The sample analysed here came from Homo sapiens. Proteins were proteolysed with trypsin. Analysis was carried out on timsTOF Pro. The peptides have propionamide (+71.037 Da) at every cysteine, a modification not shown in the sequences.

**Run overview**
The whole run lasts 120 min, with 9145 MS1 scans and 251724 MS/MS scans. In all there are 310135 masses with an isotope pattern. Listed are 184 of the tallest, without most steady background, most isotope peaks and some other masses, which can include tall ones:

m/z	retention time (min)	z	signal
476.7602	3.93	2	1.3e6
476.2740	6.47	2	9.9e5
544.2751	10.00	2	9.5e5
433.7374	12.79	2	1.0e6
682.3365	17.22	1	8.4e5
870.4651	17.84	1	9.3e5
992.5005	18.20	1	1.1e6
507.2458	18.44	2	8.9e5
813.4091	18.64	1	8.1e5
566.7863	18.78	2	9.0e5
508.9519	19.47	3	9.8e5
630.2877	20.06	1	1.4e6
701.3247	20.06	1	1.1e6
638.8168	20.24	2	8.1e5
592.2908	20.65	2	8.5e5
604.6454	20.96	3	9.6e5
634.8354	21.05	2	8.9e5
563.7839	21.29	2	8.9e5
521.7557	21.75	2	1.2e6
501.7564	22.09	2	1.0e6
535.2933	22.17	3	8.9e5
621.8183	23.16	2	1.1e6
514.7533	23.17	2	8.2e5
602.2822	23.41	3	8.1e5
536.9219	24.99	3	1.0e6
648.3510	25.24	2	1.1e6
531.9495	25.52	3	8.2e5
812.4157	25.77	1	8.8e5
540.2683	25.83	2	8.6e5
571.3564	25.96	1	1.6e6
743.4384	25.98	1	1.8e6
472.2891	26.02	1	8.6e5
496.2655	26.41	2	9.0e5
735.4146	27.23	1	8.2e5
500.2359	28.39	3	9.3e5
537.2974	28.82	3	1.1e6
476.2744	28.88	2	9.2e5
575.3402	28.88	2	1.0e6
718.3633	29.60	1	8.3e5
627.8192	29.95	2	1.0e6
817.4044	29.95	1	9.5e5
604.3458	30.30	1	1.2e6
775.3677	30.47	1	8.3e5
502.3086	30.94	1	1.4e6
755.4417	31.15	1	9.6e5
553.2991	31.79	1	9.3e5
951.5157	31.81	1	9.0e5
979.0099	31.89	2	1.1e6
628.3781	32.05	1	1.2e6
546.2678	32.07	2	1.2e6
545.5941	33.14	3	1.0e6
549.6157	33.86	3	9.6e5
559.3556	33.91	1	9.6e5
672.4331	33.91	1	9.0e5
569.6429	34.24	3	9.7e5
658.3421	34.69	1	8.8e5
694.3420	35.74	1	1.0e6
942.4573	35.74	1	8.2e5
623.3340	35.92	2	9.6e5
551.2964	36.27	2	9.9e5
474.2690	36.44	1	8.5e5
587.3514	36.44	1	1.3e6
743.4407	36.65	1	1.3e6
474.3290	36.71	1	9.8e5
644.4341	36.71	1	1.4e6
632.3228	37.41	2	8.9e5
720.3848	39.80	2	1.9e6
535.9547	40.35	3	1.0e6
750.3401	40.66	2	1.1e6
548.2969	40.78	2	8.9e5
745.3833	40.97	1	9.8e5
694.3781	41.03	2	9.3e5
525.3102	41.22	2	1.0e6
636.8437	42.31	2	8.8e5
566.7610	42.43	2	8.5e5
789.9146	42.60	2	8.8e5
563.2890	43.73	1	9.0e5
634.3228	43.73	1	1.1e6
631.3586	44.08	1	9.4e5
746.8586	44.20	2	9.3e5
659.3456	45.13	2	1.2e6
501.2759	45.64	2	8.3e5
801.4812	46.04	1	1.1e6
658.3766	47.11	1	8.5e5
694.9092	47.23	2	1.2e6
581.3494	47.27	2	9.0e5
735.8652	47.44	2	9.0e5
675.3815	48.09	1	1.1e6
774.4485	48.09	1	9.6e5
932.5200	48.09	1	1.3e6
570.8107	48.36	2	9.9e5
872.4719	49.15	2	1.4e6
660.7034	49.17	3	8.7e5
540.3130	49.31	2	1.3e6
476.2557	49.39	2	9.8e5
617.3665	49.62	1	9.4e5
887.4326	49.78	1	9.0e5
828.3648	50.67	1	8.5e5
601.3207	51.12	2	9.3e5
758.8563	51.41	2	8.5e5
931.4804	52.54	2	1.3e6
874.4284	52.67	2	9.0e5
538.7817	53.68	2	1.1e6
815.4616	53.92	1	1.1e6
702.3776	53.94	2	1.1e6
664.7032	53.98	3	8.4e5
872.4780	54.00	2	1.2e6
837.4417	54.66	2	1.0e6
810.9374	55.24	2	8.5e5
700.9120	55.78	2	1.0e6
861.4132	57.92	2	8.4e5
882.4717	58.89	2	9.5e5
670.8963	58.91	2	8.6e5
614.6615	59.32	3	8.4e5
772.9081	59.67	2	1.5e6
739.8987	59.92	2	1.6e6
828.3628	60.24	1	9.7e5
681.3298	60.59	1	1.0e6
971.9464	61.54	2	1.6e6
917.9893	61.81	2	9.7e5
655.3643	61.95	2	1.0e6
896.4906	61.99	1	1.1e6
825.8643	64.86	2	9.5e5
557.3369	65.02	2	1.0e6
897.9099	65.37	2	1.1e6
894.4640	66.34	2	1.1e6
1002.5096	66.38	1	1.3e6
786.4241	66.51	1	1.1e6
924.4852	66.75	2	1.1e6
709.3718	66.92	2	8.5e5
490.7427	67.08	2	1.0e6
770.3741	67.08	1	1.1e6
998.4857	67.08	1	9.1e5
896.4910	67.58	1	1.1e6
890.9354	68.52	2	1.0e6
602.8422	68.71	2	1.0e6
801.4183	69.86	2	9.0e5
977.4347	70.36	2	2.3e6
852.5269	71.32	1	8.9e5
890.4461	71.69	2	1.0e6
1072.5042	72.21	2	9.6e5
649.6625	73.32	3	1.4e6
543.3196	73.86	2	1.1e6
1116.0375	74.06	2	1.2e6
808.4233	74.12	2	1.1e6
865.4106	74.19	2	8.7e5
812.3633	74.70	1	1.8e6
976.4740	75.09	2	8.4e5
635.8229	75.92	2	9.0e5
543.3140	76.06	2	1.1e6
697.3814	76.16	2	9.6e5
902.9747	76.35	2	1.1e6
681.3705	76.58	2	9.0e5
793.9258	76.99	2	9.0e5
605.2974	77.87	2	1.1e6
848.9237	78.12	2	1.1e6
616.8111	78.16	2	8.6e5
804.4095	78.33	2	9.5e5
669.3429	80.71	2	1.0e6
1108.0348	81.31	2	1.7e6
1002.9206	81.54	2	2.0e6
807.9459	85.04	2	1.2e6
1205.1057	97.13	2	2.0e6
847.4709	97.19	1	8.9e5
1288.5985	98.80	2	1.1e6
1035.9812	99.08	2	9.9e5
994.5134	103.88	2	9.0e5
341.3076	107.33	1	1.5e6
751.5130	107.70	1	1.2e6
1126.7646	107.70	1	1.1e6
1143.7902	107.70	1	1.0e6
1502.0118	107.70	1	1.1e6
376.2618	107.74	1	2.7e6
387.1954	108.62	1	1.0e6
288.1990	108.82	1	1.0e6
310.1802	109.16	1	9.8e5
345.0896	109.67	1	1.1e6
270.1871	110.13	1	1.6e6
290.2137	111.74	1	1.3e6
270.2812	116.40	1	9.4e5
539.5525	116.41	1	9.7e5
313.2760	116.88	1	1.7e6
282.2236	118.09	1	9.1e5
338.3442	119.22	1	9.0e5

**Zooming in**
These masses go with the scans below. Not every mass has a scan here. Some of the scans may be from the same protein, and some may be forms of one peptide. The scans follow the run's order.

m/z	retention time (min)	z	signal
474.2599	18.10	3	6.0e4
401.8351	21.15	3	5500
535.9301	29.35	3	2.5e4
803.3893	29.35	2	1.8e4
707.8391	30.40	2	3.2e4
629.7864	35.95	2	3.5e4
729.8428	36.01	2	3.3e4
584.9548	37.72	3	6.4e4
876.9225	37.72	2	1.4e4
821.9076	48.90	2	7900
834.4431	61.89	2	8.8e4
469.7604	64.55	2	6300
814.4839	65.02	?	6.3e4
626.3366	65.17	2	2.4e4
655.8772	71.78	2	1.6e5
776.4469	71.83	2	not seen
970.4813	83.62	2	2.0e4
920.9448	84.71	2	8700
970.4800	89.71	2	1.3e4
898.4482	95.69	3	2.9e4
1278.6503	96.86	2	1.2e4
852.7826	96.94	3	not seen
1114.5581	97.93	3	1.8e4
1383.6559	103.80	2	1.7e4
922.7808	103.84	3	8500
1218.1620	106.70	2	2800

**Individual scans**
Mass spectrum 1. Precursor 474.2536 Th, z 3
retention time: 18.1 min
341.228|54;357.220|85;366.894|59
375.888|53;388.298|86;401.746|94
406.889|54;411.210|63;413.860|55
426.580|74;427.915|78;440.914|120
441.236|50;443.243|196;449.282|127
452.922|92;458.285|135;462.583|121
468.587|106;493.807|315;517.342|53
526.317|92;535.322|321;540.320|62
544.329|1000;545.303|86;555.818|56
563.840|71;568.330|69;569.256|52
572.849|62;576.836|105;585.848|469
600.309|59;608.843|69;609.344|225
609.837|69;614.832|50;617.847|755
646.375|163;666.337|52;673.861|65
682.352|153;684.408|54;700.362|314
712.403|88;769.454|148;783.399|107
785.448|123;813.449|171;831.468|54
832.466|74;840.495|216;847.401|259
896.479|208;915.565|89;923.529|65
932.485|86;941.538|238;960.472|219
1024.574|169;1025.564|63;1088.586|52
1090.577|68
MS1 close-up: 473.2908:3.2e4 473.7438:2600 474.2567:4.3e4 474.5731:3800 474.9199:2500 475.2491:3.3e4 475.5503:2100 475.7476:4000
Peptide: GEM(ox)TALREELKK
How sure: 99%
Other candidates: none found
What each peak is: 341.228 [internal-ALR] | 388.298 [y3] | 401.746 [y6++] | 449.282 [y7-H2O++] | 452.922 [precursor-CH4SO+++] | 458.285 [y7++] | 468.587 [precursor-NH3+++] | 493.807 [y8++] | 517.342 [y4] | 535.322 [y9-H2O++] | 544.329 [y9++] | 585.848 [y10-CH4SO++] | 608.843 [y10-H2O++] | 609.344 [y10-NH3++] | 617.847 [y10++] | 646.375 [y5] | 673.861 [y11-NH3++] | 785.448 [y6-NH3] | 915.565 [y7]

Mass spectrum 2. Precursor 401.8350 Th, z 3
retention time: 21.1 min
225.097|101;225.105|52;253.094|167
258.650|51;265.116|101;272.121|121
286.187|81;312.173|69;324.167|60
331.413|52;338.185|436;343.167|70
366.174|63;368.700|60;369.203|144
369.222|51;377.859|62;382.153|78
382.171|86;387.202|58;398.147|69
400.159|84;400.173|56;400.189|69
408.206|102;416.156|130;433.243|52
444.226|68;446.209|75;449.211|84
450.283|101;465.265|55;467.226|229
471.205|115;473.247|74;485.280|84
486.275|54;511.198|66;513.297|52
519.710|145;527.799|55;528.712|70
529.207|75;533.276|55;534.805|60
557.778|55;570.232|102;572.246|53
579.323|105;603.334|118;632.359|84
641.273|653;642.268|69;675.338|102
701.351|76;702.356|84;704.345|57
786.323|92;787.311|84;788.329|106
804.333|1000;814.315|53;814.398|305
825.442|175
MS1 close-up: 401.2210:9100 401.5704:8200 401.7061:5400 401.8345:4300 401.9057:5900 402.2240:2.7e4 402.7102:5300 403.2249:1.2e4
Peptide: FDHYCEYR
How sure: 99%
Other candidates: none found
What each peak is: 225.097 [internal-DH-CO] | 253.094 [internal-DH] | 338.185 [y2] | 382.153 [b3-H2O] | 400.159 [b3] | 416.156 [internal-DHY] | 449.211 [y3-H2O] | 467.226 [y3] | 471.205 [y6++] | 519.710 [y7-H2O++] | 528.712 [y7++] | 641.273 [y4] | 786.323 [y5-H2O] | 787.311 [y5-NH3] | 804.333 [y5]

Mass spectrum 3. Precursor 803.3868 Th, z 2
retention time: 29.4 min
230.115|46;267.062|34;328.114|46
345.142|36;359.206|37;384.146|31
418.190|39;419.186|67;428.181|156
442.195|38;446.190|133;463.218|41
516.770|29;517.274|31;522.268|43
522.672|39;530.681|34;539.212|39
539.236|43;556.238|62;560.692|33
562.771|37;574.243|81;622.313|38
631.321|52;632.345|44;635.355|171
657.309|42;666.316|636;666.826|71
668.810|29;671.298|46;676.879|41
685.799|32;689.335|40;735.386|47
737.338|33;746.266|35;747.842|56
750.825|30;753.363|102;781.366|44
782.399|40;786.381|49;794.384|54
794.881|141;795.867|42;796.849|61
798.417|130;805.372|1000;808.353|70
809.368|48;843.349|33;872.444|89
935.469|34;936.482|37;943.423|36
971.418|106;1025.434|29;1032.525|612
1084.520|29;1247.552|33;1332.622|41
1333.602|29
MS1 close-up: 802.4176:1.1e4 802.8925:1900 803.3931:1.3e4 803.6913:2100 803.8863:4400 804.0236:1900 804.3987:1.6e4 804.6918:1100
Peptide: TQDTQPHYIYSPR
How sure: 99%
Other candidates: none found
What each peak is: 230.115 [b2] | 328.114 [b3-NH3] | 345.142 [b3] | 359.206 [y3] | 428.181 [b4-H2O] | 442.195 [internal-DTQP] | 446.190 [b4] | 516.770 [y8++] | 517.274 [y8++ 13C] | 522.268 [y4] | 556.238 [b5-H2O] | 574.243 [b5] | 622.313 [y10-H2O++] | 631.321 [y10++] | 635.355 [y5] | 671.298 [b6] | 794.384 [precursor-H2O++] | 794.881 [precursor-NH3++] | 798.417 [y6] | 808.353 [b7] | 935.469 [y7] | 943.423 [a8] | 971.418 [b8] | 1032.525 [y8] | 1084.520 [b9] | 1247.552 [b10]

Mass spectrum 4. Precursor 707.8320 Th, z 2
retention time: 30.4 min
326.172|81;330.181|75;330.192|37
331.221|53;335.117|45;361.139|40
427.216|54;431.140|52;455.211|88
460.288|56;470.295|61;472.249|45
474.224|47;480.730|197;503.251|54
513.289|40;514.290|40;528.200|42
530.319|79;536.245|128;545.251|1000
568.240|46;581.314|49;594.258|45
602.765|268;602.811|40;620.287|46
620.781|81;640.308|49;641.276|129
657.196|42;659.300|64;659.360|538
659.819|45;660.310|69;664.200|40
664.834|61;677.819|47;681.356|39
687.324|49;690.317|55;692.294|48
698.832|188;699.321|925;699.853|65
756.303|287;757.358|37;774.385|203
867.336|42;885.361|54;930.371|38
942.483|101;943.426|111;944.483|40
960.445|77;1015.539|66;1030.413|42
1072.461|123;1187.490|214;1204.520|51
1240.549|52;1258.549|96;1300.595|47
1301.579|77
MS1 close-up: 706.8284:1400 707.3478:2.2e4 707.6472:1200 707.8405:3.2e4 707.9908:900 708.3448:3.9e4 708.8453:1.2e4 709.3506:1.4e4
Peptide: PLDEGEDEAQRR
How sure: 99%
Other candidates: none found
What each peak is: 326.172 [b3] | 331.221 [y2] | 431.140 [internal-DEGE] | 455.211 [b4] | 480.730 [y8++] | 513.289 [y4-NH3] | 530.319 [y4] | 536.245 [y9-H2O++] | 545.251 [y9++] | 594.258 [y10-NH3++] | 602.765 [y10++] | 620.781 [b11++] | 641.276 [b6] | 659.300 [y11++] | 659.360 [y5] | 698.832 [precursor-H2O++] | 699.321 [precursor-NH3++] | 756.303 [b7] | 757.358 [y6-NH3] | 774.385 [y6] | 867.336 [b8-H2O] | 885.361 [b8] | 943.426 [y8-NH3] | 960.445 [y8] | 1072.461 [y9-NH3] | 1187.490 [y10-NH3] | 1204.520 [y10] | 1240.549 [b11] | 1300.595 [y11-NH3]

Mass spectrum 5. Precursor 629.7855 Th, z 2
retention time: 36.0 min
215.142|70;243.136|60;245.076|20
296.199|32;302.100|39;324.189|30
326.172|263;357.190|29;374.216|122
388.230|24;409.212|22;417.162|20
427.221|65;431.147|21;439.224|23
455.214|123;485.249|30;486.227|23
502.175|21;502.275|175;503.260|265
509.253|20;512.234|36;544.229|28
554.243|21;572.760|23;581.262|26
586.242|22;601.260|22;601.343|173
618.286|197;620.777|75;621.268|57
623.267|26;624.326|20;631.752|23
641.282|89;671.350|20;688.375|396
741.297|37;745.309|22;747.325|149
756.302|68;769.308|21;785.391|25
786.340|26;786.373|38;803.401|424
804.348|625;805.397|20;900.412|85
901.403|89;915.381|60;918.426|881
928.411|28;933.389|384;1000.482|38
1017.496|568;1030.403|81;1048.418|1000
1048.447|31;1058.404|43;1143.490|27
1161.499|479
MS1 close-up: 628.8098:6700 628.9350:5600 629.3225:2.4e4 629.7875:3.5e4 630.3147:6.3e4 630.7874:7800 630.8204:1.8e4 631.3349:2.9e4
Compared with scan 4, this peptide measures about 156.09 Da lighter. Recurring here: scan 4's b3, b4, b6 and b7. Shifted by that mass: scan 4's y4 to 374.216 (y3 here), y5 to 503.260 (y4 here), y6 to 618.286 (y5 here), y8 to 804.348 (y7 here), y10 to 1048.418 (y9 here).
Peptide: PLDEGEDEAQR
How sure: 99%
Other candidates: none found
What each peak is: 245.076 [internal-DE] | 302.100 [internal-DEG] | 326.172 [b3] | 357.190 [y3-NH3] | 374.216 [y3] | 427.221 [a4] | 455.214 [b4] | 485.249 [y4-H2O] | 486.227 [y4-NH3] | 503.260 [y4] | 512.234 [b5] | 581.262 [y10++] | 601.260 [y5-NH3] | 618.286 [y5] | 620.777 [precursor-H2O++] | 621.268 [precursor-NH3++] | 623.267 [b6-H2O] | 641.282 [b6] | 747.325 [y6] | 756.302 [b7] | 786.340 [y7-H2O] | 804.348 [y7] | 915.381 [y8-H2O] | 933.389 [y8] | 1030.403 [y9-H2O] | 1048.418 [y9] | 1143.490 [y10-H2O] | 1161.499 [y10]

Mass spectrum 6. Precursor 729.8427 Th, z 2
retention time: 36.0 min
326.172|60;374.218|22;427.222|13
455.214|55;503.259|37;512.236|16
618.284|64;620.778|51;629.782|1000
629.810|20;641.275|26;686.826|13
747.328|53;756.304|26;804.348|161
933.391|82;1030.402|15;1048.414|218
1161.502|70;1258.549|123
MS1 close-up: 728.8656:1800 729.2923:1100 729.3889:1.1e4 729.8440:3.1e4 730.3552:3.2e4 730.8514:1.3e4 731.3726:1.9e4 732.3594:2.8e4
Compared with scan 5, the neutral mass is about 200.11 Da heavier. Shared peaks include that scan's y3, y4, y5, y6, y7, y8, y9 and y10.
Peptide: SIPLDEGEDEAQR
How sure: 99%
Other candidates: none found
What each peak is: 326.172 [internal-PLD] | 374.218 [y3] | 455.214 [internal-PLDE] | 503.259 [y4] | 512.236 [internal-PLDEG] | 618.284 [y5] | 620.778 [y11-H2O++] | 629.782 [y11++] | 641.275 [internal-PLDEGE] | 747.328 [y6] | 804.348 [y7] | 933.391 [y8] | 1030.402 [y9-H2O] | 1048.414 [y9] | 1161.502 [y10] | 1258.549 [y11]

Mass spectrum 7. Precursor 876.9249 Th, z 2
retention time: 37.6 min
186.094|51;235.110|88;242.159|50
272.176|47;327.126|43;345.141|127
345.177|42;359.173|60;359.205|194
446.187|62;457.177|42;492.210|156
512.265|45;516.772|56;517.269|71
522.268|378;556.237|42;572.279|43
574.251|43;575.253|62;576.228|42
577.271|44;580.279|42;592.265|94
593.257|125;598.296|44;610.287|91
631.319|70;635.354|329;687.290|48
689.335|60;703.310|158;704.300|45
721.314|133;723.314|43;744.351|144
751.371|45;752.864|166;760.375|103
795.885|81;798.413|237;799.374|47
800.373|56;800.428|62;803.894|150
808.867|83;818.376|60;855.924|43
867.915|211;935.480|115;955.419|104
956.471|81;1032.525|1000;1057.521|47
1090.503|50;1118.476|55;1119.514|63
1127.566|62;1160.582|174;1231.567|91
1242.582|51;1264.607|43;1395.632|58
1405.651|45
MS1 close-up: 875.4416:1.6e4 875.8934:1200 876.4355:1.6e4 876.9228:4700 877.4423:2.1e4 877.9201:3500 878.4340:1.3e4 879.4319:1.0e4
Relative to scan 3, the neutral mass is about 147.08 Da heavier. The peaks in common include that scan's y3, y4, y5, y6, y7, y8, y8++ and y10++. Moved by the same mass: that scan's b3 to 492.210 (b4 here), b4 to 593.257 (b5 here), b5 to 721.314 (b6 here), b6 to 818.376 (b7 here), b7 to 955.419 (b8 here).
Peptide: FTQDTQPHYIYSPR
How sure: 99%
Other candidates: none found
What each peak is: 272.176 [y2] | 345.141 [internal-TQD] | 359.173 [b3-H2O] | 359.205 [y3] | 446.187 [internal-TQDT] | 492.210 [b4] | 516.772 [y8++] | 517.269 [y8++ 13C] | 522.268 [y4] | 572.279 [y9-NH3++] | 575.253 [b5-H2O] | 576.228 [b5-NH3] | 593.257 [b5] | 631.319 [y10++] | 635.354 [y5] | 703.310 [b6-H2O] | 704.300 [b6-NH3] | 721.314 [b6] | 744.351 [y12-NH3++] | 752.864 [y12++] | 798.413 [y6] | 800.373 [b7-H2O] | 818.376 [b7] | 867.915 [precursor-H2O++] | 935.480 [y7] | 955.419 [b8] | 1032.525 [y8] | 1090.503 [a9] | 1118.476 [b9] | 1160.582 [y9] | 1231.567 [b10]

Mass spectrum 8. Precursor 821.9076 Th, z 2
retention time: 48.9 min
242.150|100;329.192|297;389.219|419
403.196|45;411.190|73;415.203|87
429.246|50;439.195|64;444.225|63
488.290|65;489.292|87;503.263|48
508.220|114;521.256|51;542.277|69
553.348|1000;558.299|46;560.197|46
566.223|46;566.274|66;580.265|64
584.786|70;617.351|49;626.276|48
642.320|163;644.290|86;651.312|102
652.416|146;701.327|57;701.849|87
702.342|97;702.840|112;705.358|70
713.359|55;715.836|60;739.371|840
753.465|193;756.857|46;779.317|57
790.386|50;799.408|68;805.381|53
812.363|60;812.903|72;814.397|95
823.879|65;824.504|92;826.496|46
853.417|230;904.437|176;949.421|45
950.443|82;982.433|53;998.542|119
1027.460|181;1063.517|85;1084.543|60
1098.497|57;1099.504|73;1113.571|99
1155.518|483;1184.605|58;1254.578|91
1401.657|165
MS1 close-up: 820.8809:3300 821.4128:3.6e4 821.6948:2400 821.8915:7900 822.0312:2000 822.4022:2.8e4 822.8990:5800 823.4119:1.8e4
Peptide: IQFVGACNPPTDPGR
How sure: 99%
Other candidates: none found
What each peak is: 242.150 [b2] | 329.192 [y3] | 389.219 [b3] | 444.225 [y4] | 488.290 [b4] | 642.320 [y6] | 701.327 [y13++] | 739.371 [y7] | 756.857 [y14-NH3++] | 790.386 [b7] | 812.903 [precursor-H2O++] | 853.417 [y8] | 904.437 [b8] | 1027.460 [y9] | 1098.497 [y10] | 1099.504 [y10 13C] | 1155.518 [y11] | 1254.578 [y12] | 1401.657 [y13]

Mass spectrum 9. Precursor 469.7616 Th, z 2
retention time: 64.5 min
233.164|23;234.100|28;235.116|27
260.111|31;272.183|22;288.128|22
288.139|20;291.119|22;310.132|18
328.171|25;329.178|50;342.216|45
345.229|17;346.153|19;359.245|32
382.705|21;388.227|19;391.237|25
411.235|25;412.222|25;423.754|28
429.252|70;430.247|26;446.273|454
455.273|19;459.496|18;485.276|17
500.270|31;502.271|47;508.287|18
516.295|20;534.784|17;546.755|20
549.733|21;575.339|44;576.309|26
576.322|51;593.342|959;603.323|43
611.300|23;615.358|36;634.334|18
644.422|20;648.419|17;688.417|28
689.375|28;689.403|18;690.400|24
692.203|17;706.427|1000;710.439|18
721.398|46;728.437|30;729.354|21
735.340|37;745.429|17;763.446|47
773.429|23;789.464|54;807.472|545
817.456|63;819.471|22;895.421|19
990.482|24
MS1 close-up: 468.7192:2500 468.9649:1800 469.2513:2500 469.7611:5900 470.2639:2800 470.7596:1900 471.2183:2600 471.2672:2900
Peptide: MTLFSALR
How sure: 99%
Other candidates: none found
What each peak is: 328.171 [b3-H2O] | 342.216 [y3-NH3] | 359.245 [y3] | 446.273 [y4] | 593.342 [y5] | 688.417 [y6-H2O] | 689.403 [y6-NH3] | 706.427 [y6] | 789.464 [y7-H2O] | 807.472 [y7]

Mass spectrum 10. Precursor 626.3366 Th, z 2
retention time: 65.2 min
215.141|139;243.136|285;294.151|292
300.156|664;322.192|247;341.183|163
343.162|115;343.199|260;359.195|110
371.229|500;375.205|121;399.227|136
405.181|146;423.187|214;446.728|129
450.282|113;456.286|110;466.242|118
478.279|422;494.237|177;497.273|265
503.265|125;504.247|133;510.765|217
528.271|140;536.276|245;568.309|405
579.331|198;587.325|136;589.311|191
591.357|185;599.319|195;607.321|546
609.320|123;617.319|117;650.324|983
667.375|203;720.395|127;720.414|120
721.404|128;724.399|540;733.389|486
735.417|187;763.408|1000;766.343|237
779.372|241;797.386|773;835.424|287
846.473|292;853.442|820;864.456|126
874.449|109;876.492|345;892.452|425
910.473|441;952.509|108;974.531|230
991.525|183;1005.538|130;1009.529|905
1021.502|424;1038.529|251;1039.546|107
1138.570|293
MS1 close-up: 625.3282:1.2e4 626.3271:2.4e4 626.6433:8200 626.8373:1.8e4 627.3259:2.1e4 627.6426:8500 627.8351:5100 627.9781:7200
Peptide: LEGVEGVAHIID
How sure: 99%
Other candidates: none found
What each peak is: 215.141 [a2] | 243.136 [b2] | 300.156 [b3] | 343.162 [internal-GVEG] | 371.229 [a4] | 399.227 [b4] | 446.728 [b9++] | 497.273 [y4] | 503.265 [b10++] | 528.271 [b5] | 568.309 [y5] | 617.319 [precursor-H2O++] | 667.375 [y6] | 724.399 [y7] | 835.424 [y8-H2O] | 853.442 [y8] | 864.456 [a9] | 874.449 [b9-H2O] | 892.452 [b9] | 952.509 [y9] | 991.525 [y10-H2O] | 1005.538 [b10] | 1009.529 [y10] | 1138.570 [y11]

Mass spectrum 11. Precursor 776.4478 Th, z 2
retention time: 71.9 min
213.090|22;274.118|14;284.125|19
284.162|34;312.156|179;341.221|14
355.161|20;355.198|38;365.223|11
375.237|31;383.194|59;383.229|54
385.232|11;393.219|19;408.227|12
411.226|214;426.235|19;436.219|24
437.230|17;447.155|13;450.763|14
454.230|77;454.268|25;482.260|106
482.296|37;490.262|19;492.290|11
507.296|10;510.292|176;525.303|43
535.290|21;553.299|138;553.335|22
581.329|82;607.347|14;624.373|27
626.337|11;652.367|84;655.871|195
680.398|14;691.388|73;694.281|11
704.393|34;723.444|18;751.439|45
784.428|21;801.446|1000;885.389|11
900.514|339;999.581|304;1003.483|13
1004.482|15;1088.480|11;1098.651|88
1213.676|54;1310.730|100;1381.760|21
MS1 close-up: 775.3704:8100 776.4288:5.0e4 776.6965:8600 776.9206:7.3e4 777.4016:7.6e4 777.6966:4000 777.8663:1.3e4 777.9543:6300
Peptide: VAAPDVVVPTLDTVR
How sure: 99%
Other candidates: none found
What each peak is: 284.125 [internal-APD] | 312.156 [internal-PDV] | 355.161 [internal-AAPD] | 375.237 [y3] | 383.194 [internal-APDV] | 411.226 [internal-PDVV] | 426.235 [a5] | 436.219 [b5-H2O] | 450.763 [y8++] | 454.230 [b5] | 490.262 [y4] | 510.292 [internal-PDVVV] | 525.303 [a6] | 535.290 [b6-H2O] | 553.299 [b6] | 607.347 [y11++] | 624.373 [a7] | 652.367 [b7] | 655.871 [y12++] | 691.388 [y13++] | 704.393 [y6] | 723.444 [a8] | 751.439 [b8] | 784.428 [y7-NH3] | 801.446 [y7] | 900.514 [y8] | 999.581 [y9] | 1098.651 [y10] | 1213.676 [y11] | 1310.730 [y12] | 1381.760 [y13]

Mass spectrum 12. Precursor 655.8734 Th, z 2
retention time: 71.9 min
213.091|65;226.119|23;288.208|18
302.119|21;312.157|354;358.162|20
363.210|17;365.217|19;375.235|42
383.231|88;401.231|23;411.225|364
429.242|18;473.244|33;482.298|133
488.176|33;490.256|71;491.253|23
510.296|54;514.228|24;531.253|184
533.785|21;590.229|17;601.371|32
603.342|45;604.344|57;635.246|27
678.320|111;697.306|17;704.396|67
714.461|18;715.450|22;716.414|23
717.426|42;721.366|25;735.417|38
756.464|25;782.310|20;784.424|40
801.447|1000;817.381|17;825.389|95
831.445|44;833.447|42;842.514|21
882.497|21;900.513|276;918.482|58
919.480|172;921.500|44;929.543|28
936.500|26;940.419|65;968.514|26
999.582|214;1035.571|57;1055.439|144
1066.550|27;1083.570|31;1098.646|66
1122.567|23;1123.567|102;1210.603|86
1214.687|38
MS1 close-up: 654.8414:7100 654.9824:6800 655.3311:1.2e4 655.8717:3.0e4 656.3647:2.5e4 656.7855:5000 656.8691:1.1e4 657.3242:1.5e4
Compared with scan 11, this peptide measures about 241.15 Da lighter. Shared peaks include scan 11's y3, y4, y6, y7, y8, y9 and y10. Moved by the same mass: scan 11's b6 to 312.157 (b3 here), b7 to 411.225 (b4 here), b8 to 510.296 (b5 here).
Peptide: PDVVVPTLDTVR
How sure: 99%
Other candidates: none found
What each peak is: 213.091 [b2] | 312.157 [b3] | 375.235 [y3] | 383.231 [a4] | 401.231 [y7++] | 411.225 [b4] | 473.244 [y4-NH3] | 482.298 [a5] | 490.256 [y4] | 510.296 [b5] | 603.342 [y5] | 704.396 [y6] | 784.424 [y7-NH3] | 801.447 [y7] | 882.497 [y8-H2O] | 900.513 [y8] | 918.482 [b9-H2O] | 936.500 [b9] | 999.582 [y9] | 1098.646 [y10]

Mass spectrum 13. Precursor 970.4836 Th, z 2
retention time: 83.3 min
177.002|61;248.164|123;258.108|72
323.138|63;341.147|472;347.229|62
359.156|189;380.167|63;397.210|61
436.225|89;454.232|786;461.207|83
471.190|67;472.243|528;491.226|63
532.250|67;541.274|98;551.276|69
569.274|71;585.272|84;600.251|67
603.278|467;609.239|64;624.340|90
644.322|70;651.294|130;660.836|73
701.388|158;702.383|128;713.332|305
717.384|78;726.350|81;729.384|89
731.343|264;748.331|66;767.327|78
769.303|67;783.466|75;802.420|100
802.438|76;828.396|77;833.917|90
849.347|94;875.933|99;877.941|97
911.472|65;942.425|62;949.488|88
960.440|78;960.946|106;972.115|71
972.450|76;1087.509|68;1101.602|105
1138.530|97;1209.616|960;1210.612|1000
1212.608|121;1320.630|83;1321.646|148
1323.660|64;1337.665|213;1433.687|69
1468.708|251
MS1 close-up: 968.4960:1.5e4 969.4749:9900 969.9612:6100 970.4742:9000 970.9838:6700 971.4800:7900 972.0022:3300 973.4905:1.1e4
Peptide: DAATIMQPYFTSN(-nh3)GLVTK
How sure: 70%
Other candidates: none found
What each peak is: 248.164 [y2] | 258.108 [b3] | 341.147 [b4-H2O] | 347.229 [y3] | 359.156 [b4] | 454.232 [b5-H2O] | 472.243 [b5] | 585.272 [b6-H2O] | 603.278 [b6] | 660.836 [y12-NH3++] | 701.388 [y7] | 713.332 [b7-H2O] | 726.350 [y13-NH3++] | 731.343 [b7] | 802.438 [y8] | 828.396 [b8] | 949.488 [y9] | 1138.530 [b10] | 1209.616 [y11] | 1210.612 [y11 13C] | 1320.630 [y12-NH3] | 1337.665 [y12] | 1468.708 [y13]

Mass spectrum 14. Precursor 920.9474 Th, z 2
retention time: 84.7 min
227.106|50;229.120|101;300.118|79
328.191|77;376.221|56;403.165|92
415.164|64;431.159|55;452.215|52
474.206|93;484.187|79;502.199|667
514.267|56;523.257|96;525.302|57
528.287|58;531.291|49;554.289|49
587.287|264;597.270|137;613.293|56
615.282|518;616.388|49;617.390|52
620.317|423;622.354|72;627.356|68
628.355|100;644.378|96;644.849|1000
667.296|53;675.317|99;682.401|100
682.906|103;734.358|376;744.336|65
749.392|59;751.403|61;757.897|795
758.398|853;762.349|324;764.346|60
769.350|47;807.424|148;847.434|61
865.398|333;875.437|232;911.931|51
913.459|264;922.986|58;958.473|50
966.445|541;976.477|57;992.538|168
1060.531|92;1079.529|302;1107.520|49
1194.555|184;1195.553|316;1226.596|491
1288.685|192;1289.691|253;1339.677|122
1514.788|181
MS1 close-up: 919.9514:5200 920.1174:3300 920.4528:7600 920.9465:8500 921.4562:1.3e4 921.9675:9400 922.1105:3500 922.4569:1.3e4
Peptide: SPDMAIFITMNPGYAGR
How sure: 99%
Other candidates: none found
What each peak is: 300.118 [b3] | 403.165 [a4] | 415.164 [internal-PDMA] | 431.159 [b4] | 484.187 [b5-H2O] | 502.199 [b5] | 523.257 [y5] | 587.287 [a6] | 597.270 [b6-H2O] | 615.282 [b6] | 620.317 [y6] | 675.317 [internal-PDMAIF] | 734.358 [y7] | 744.336 [b7-H2O] | 762.349 [b7] | 847.434 [a8] | 865.398 [y8] | 875.437 [b8] | 911.931 [precursor-H2O++] | 958.473 [b9-H2O] | 966.445 [y9] | 976.477 [b9] | 1079.529 [y10] | 1107.520 [b10] | 1226.596 [y11] | 1339.677 [y12]

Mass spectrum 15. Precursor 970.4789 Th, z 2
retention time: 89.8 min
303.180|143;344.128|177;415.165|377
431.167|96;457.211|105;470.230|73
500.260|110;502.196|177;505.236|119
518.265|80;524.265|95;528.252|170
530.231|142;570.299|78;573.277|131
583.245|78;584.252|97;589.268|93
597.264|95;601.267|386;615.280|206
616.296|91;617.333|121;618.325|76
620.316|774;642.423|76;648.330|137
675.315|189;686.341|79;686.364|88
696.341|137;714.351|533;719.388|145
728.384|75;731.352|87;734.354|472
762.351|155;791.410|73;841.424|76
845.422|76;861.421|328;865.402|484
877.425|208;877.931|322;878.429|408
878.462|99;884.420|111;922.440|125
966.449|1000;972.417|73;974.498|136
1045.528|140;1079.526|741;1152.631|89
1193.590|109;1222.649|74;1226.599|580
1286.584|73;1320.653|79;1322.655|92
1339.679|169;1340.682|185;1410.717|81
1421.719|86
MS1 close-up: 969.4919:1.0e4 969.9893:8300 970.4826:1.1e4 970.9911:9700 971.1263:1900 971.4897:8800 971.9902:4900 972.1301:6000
Against scan 14, this peptide measures about 99.06 Da heavier. Recurring here: scan 14's y6, y7, y8, y9, y10, y11 and y12. Shifted by that mass: scan 14's b4 to 530.231 (b5 here), b5 to 601.267 (b6 here), b6 to 714.351 (b7 here), b7 to 861.421 (b8 here), b8 to 974.498 (b9 here).
Peptide: VSPDMAIFITMNPGYAGR
How sure: 99%
Other candidates: none found
What each peak is: 303.180 [y3] | 344.128 [internal-PDM] | 415.165 [internal-PDMA] | 528.252 [internal-PDMAI] | 530.231 [b5] | 583.245 [b6-H2O] | 601.267 [b6] | 620.316 [y6] | 675.315 [internal-PDMAIF] | 696.341 [b7-H2O] | 714.351 [b7] | 734.354 [y7] | 861.421 [b8] | 865.402 [y8] | 877.425 [y16++] | 877.931 [y16++ 13C] | 878.429 [y16++ 13C2] | 966.449 [y9] | 974.498 [b9] | 1079.526 [y10] | 1226.599 [y11] | 1320.653 [b12] | 1322.655 [y12-NH3] | 1339.679 [y12] | 1340.682 [y12 13C] | 1410.717 [y13]

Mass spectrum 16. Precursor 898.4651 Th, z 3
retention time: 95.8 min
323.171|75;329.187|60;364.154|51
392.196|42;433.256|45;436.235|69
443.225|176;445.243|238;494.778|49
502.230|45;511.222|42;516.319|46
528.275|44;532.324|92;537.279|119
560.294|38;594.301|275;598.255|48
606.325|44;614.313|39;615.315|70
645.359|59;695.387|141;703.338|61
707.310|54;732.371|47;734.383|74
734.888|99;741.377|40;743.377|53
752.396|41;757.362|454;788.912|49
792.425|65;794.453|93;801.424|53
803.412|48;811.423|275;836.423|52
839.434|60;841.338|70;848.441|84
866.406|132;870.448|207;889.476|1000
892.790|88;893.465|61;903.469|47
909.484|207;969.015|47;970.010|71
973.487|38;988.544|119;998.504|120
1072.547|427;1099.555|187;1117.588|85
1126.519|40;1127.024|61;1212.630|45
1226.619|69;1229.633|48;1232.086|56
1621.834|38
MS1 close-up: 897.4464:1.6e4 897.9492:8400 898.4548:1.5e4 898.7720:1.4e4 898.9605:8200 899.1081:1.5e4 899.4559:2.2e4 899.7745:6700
Peptide: HVPVVYVDYPGPASLTQIYGTFNR
How sure: 99%
Other candidates: none found
What each peak is: 323.171 [internal-PGPA] | 433.256 [b4] | 436.235 [y3] | 532.324 [b5] | 537.279 [y4] | 594.301 [y5] | 695.387 [b6] | 732.371 [b14-H2O++] | 734.383 [y13++] | 734.888 [y13++ 13C] | 741.377 [b14++] | 757.362 [y6] | 788.912 [b15-H2O++] | 794.453 [b7] | 811.423 [y15++] | 839.434 [b16-H2O++] | 848.441 [b16++] | 870.448 [y7] | 892.790 [precursor-NH3+++] | 903.469 [b17-H2O++] | 909.484 [b8] | 969.015 [b18++] | 998.504 [y8] | 1072.547 [b9] | 1099.555 [y9] | 1212.630 [y10] | 1226.619 [b11] | 1621.834 [y15]
Probable co-eluting peptide: NTLNPYYNESFSFEVPFEQIQK, charge 3, m/z 898.77; its peaks: 443.225 [b4] | 645.359 [y5] | 703.338 [b6] | 792.425 [y6] | 866.406 [b7] | 889.476 [y7] | 988.544 [y8] | 1117.588 [y9]

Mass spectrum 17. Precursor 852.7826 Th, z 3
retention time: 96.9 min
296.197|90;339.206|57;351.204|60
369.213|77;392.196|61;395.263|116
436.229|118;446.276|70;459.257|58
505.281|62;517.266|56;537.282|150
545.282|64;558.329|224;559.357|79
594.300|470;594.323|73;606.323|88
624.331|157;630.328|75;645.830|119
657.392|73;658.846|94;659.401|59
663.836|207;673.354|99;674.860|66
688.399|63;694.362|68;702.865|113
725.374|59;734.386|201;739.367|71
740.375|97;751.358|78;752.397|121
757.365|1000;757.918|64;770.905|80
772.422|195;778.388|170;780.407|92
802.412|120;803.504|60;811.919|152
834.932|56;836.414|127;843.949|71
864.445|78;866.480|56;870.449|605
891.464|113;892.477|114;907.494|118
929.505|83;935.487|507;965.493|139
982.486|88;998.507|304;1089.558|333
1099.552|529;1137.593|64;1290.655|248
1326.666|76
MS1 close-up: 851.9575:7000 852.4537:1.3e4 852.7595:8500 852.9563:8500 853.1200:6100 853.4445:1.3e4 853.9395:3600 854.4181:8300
Compared with scan 16, this peptide measures about 137.05 Da lighter. Recurring here: scan 16's y3, y4, y5, y6, y7, y8, y9 and y13++. Shifted by that mass: scan 16's b6 to 558.329 (b5 here), b7 to 657.392 (b6 here), b8 to 772.422 (b7 here), b9 to 935.487 (b8 here), b11 to 1089.558 (b10 here).
Peptide: VPVVYVDYPGPASLTQIYGTFNR
How sure: 99%
Other candidates: none found
What each peak is: 296.197 [b3] | 369.213 [internal-PASL] | 395.263 [b4] | 436.229 [y3] | 459.257 [internal-PVVY] | 537.282 [y4] | 558.329 [b5] | 594.300 [y5] | 657.392 [b6] | 673.354 [internal-PVVYVD] | 725.374 [y13-H2O++] | 734.386 [y13++] | 757.365 [y6] | 772.422 [b7] | 802.412 [y15-H2O++] | 870.449 [y7] | 907.494 [a8] | 935.487 [b8] | 998.507 [y8] | 1089.558 [b10] | 1099.552 [y9] | 1326.666 [b13-H2O]

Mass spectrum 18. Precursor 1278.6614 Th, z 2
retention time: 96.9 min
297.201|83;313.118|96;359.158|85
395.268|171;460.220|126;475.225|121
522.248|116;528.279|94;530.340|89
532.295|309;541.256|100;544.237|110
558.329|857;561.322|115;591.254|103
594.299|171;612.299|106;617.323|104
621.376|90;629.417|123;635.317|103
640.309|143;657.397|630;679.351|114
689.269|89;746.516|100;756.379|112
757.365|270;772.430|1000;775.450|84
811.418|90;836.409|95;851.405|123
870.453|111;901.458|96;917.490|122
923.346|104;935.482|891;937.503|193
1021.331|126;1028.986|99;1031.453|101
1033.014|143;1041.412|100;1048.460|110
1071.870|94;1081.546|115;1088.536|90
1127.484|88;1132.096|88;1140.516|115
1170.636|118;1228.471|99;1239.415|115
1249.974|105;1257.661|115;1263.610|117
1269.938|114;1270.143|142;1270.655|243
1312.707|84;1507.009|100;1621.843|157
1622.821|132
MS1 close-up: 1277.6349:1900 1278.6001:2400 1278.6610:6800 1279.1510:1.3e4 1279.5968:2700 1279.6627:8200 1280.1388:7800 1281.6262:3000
The same neutral mass as scan 17, at another charge and at about the same time. The peaks in common include that scan's b4, b5, b6, b7, b8, y5, y6 and y7.
Peptide: VPVVYVDYPGPASLTQIYGTFNR
How sure: 90%
Other candidates: none found
What each peak is: 395.268 [b4] | 558.329 [b5] | 594.299 [y5] | 657.397 [b6] | 757.365 [y6] | 772.430 [b7] | 811.418 [y15++] | 870.453 [y7] | 917.490 [b8-H2O] | 935.482 [b8] | 1081.546 [y19++] | 1257.661 [b12] | 1270.143 [precursor-NH3++] | 1270.655 [precursor-NH3++ 13C] | 1621.843 [y15]

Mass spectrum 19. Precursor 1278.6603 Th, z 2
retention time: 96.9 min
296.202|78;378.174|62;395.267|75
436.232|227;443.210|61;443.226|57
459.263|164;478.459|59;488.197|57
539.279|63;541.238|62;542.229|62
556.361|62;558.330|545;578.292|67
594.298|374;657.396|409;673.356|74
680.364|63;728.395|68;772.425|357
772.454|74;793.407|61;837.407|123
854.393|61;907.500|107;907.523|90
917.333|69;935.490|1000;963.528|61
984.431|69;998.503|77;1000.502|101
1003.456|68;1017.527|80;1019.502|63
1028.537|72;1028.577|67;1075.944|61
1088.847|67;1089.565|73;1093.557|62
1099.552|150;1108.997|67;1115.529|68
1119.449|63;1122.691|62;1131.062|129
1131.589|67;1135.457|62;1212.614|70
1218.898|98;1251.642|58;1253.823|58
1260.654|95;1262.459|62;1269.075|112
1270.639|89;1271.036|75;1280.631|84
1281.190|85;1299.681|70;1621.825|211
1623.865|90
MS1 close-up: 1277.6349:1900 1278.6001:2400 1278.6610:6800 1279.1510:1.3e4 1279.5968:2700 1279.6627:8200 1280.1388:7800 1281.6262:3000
Same precursor as scan 18 and at about the same time. Recurring here: that scan's b4, b5, b6, b7, b8, y5 and y15.
Peptide: VPVVYVDYPGPASLTQIYGTFNR
How sure: 98%
Other candidates: none found
What each peak is: 296.202 [b3] | 395.267 [b4] | 436.232 [y3] | 459.263 [internal-PVVY] | 558.330 [b5] | 594.298 [y5] | 657.396 [b6] | 673.356 [internal-PVVYVD] | 772.425 [b7] | 907.500 [a8] | 935.490 [b8] | 998.503 [y8] | 1089.565 [b10] | 1099.552 [y9] | 1131.062 [y20++] | 1299.681 [y11] | 1621.825 [y15]

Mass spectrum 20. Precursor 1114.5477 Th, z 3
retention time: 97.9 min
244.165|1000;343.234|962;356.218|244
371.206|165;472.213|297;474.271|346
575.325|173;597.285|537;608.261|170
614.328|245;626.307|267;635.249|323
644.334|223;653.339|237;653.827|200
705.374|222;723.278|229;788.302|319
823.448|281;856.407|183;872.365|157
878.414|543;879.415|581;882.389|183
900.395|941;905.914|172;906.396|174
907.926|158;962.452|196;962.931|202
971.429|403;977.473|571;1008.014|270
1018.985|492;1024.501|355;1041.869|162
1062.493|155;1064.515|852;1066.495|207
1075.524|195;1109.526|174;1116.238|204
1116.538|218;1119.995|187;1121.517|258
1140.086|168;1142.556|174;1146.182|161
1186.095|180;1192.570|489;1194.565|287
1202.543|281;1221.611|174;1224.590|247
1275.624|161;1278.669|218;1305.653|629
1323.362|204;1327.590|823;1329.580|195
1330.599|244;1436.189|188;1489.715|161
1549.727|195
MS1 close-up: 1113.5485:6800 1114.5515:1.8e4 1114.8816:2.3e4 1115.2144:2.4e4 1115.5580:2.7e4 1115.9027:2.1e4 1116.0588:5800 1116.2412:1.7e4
Peptide: GEAVDEGEIAENLPEQEILIQSVCETMVPK
How sure: 90%
Other candidates: none found
What each peak is: 244.165 [y2] | 343.234 [y3] | 356.218 [internal-EIL] | 472.213 [b5] | 474.271 [y4] | 575.325 [y5] | 597.285 [internal-PEQEI] | 644.334 [y11-H2O++] | 653.339 [y11++] | 878.414 [y7] | 879.415 [y7 13C] | 882.389 [b9-H2O] | 900.395 [b9] | 971.429 [b10] | 977.473 [y8] | 1008.014 [y17++] | 1064.515 [y9] | 1186.095 [y20++] | 1192.570 [y10] | 1221.611 [y21++] | 1305.653 [y11] | 1327.590 [b13]

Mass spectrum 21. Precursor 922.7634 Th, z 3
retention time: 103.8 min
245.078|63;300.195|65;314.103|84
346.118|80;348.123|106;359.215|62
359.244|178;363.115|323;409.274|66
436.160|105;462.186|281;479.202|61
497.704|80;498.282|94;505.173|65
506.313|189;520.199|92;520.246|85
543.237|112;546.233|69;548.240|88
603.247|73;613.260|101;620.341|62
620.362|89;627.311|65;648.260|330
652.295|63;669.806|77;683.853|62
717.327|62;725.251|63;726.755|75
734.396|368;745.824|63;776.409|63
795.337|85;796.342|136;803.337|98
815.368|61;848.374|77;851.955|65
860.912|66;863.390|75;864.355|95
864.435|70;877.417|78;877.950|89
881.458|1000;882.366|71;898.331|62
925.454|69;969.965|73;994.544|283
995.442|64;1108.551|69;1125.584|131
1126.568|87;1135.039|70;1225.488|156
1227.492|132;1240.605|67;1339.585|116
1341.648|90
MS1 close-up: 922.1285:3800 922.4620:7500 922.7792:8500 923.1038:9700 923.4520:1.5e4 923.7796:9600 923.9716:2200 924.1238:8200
Peptide: CGMVWFSEDVLSTDMIFNNFLAR
How sure: 99%
Other candidates: none found
What each peak is: 245.078 [internal-ED] | 348.123 [internal-TDM] | 359.244 [y3] | 363.115 [b3] | 462.186 [b4] | 506.313 [y4] | 620.362 [y5] | 648.260 [b5] | 734.396 [y6] | 795.337 [b6] | 864.355 [b7-H2O] | 864.435 [y7-NH3] | 881.458 [y7] | 882.366 [b7] | 994.544 [y8] | 1108.551 [y9-NH3] | 1125.584 [y9] | 1225.488 [b10] | 1240.605 [y10] | 1341.648 [y11]

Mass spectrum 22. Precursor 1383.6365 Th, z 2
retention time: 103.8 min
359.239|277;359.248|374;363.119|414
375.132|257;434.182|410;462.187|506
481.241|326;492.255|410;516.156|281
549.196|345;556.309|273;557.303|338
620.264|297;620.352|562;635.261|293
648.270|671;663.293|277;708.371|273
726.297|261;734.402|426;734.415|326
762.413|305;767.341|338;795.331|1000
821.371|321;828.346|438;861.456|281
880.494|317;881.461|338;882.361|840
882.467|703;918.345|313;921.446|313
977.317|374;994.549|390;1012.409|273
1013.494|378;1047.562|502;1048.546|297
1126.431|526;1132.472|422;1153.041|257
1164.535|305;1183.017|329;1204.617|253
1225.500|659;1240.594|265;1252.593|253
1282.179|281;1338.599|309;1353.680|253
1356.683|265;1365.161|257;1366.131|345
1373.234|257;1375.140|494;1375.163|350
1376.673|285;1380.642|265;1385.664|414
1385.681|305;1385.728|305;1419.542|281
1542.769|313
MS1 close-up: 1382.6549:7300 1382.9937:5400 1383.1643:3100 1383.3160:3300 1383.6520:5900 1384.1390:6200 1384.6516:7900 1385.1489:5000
Same neutral mass as scan 21, in a different charge state and at about the same time. Shared peaks include that scan's b7, b10, y3, y5, y6, y7, y8 and y10.
Peptide: CGMVWFSEDVLSTDMIFNNFLAR
How sure: 99%
Other candidates: none found
What each peak is: 359.239 [y3] | 363.119 [b3] | 462.187 [b4] | 620.264 [a5] | 620.352 [y5] | 648.270 [b5] | 734.402 [y6] | 767.341 [a6] | 795.331 [b6] | 881.461 [y7] | 882.361 [b7] | 994.549 [y8] | 1126.431 [b9] | 1153.041 [y19++] | 1225.500 [b10] | 1240.594 [y10] | 1338.599 [b11] | 1375.140 [precursor-NH3++]

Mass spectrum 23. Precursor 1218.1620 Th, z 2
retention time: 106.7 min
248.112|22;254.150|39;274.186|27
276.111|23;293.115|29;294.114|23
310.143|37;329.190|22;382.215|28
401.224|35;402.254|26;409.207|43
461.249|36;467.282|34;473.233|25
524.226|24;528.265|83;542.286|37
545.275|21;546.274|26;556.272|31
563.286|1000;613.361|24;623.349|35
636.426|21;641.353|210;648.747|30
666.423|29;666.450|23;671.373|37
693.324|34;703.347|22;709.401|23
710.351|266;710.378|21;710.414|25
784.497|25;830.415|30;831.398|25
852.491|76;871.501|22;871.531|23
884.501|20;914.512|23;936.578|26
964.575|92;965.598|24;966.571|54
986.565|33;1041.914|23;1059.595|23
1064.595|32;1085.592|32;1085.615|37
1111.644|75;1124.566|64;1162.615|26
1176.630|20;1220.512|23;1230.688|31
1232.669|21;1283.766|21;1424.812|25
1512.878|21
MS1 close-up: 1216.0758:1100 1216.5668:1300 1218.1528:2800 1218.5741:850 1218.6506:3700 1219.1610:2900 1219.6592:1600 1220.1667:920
Peptide: LVAEDIPLLFSLLSDVFPGVQY
How sure: 90%
Other candidates: none found
What each peak is: 254.150 [internal-PGV] | 293.115 [y2-NH3] | 310.143 [y2] | 409.207 [y3] | 528.265 [b5] | 563.286 [y5] | 613.361 [a6] | 623.349 [b6-H2O] | 641.353 [b6] | 693.324 [y6-NH3] | 710.351 [y6] | 936.578 [a9] | 964.575 [b9] | 1111.644 [b10] | 1124.566 [y10]

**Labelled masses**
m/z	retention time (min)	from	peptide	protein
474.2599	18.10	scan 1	GEM(ox)TALREELKK	DYNC1H1
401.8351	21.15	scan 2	FDHYCEYR	DYNC1H1
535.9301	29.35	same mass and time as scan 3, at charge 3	TQDTQPHYIYSPR	DYNC1H1
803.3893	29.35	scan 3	TQDTQPHYIYSPR	DYNC1H1
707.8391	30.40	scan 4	PLDEGEDEAQRR	DYNC1H1
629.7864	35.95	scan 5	PLDEGEDEAQR	DYNC1H1
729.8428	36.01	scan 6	SIPLDEGEDEAQR	DYNC1H1
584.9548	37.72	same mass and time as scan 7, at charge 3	FTQDTQPHYIYSPR	DYNC1H1
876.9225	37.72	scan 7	FTQDTQPHYIYSPR	DYNC1H1
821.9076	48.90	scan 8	IQFVGACNPPTDPGR	DYNC1H1
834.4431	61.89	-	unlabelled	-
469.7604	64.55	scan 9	MTLFSALR	DYNC1H1
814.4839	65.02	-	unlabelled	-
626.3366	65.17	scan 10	LEGVEGVAHIID	DYNC1H1
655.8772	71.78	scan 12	PDVVVPTLDTVR	DYNC1H1
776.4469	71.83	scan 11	VAAPDVVVPTLDTVR	DYNC1H1
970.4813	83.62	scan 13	DAATIMQPYFTSN(-nh3)GLVTK (uncertain)	DYNC1H1, if the peptide is right
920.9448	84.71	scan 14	SPDMAIFITMNPGYAGR	DYNC1H1
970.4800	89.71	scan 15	VSPDMAIFITMNPGYAGR	DYNC1H1
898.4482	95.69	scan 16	HVPVVYVDYPGPASLTQIYGTFNR	DYNC1H1
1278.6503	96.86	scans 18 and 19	VPVVYVDYPGPASLTQIYGTFNR	DYNC1H1
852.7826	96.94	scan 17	VPVVYVDYPGPASLTQIYGTFNR	DYNC1H1
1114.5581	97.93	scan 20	GEAVDEGEIAENLPEQEILIQSVCETMVPK	DYNC1H1
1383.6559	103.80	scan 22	CGMVWFSEDVLSTDMIFNNFLAR	DYNC1H1
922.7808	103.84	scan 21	CGMVWFSEDVLSTDMIFNNFLAR	DYNC1H1
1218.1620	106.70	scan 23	LVAEDIPLLFSLLSDVFPGVQY	DYNC1H1

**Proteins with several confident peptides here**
- Scans 1, 2, 3, 4, 5, 6, 7, 8, 9, 10, 11, 12, 14, 15, 16, 17, 18, 19, 20, 21, 22 and 23: 19 peptides of Cytoplasmic dynein 1 heavy chain 1 (DYNC1H1, Q14204). These scans cover residues 2008-2025, 2119-2170, 2173-2184, 2244-2255, 2359-2381, 2384-2397, 2562-2576, 2603-2610, 2635-2642, 2706-2720, 2730-2753 and 2784-2797 of its 4646 residues. Scan 13 may belong here too.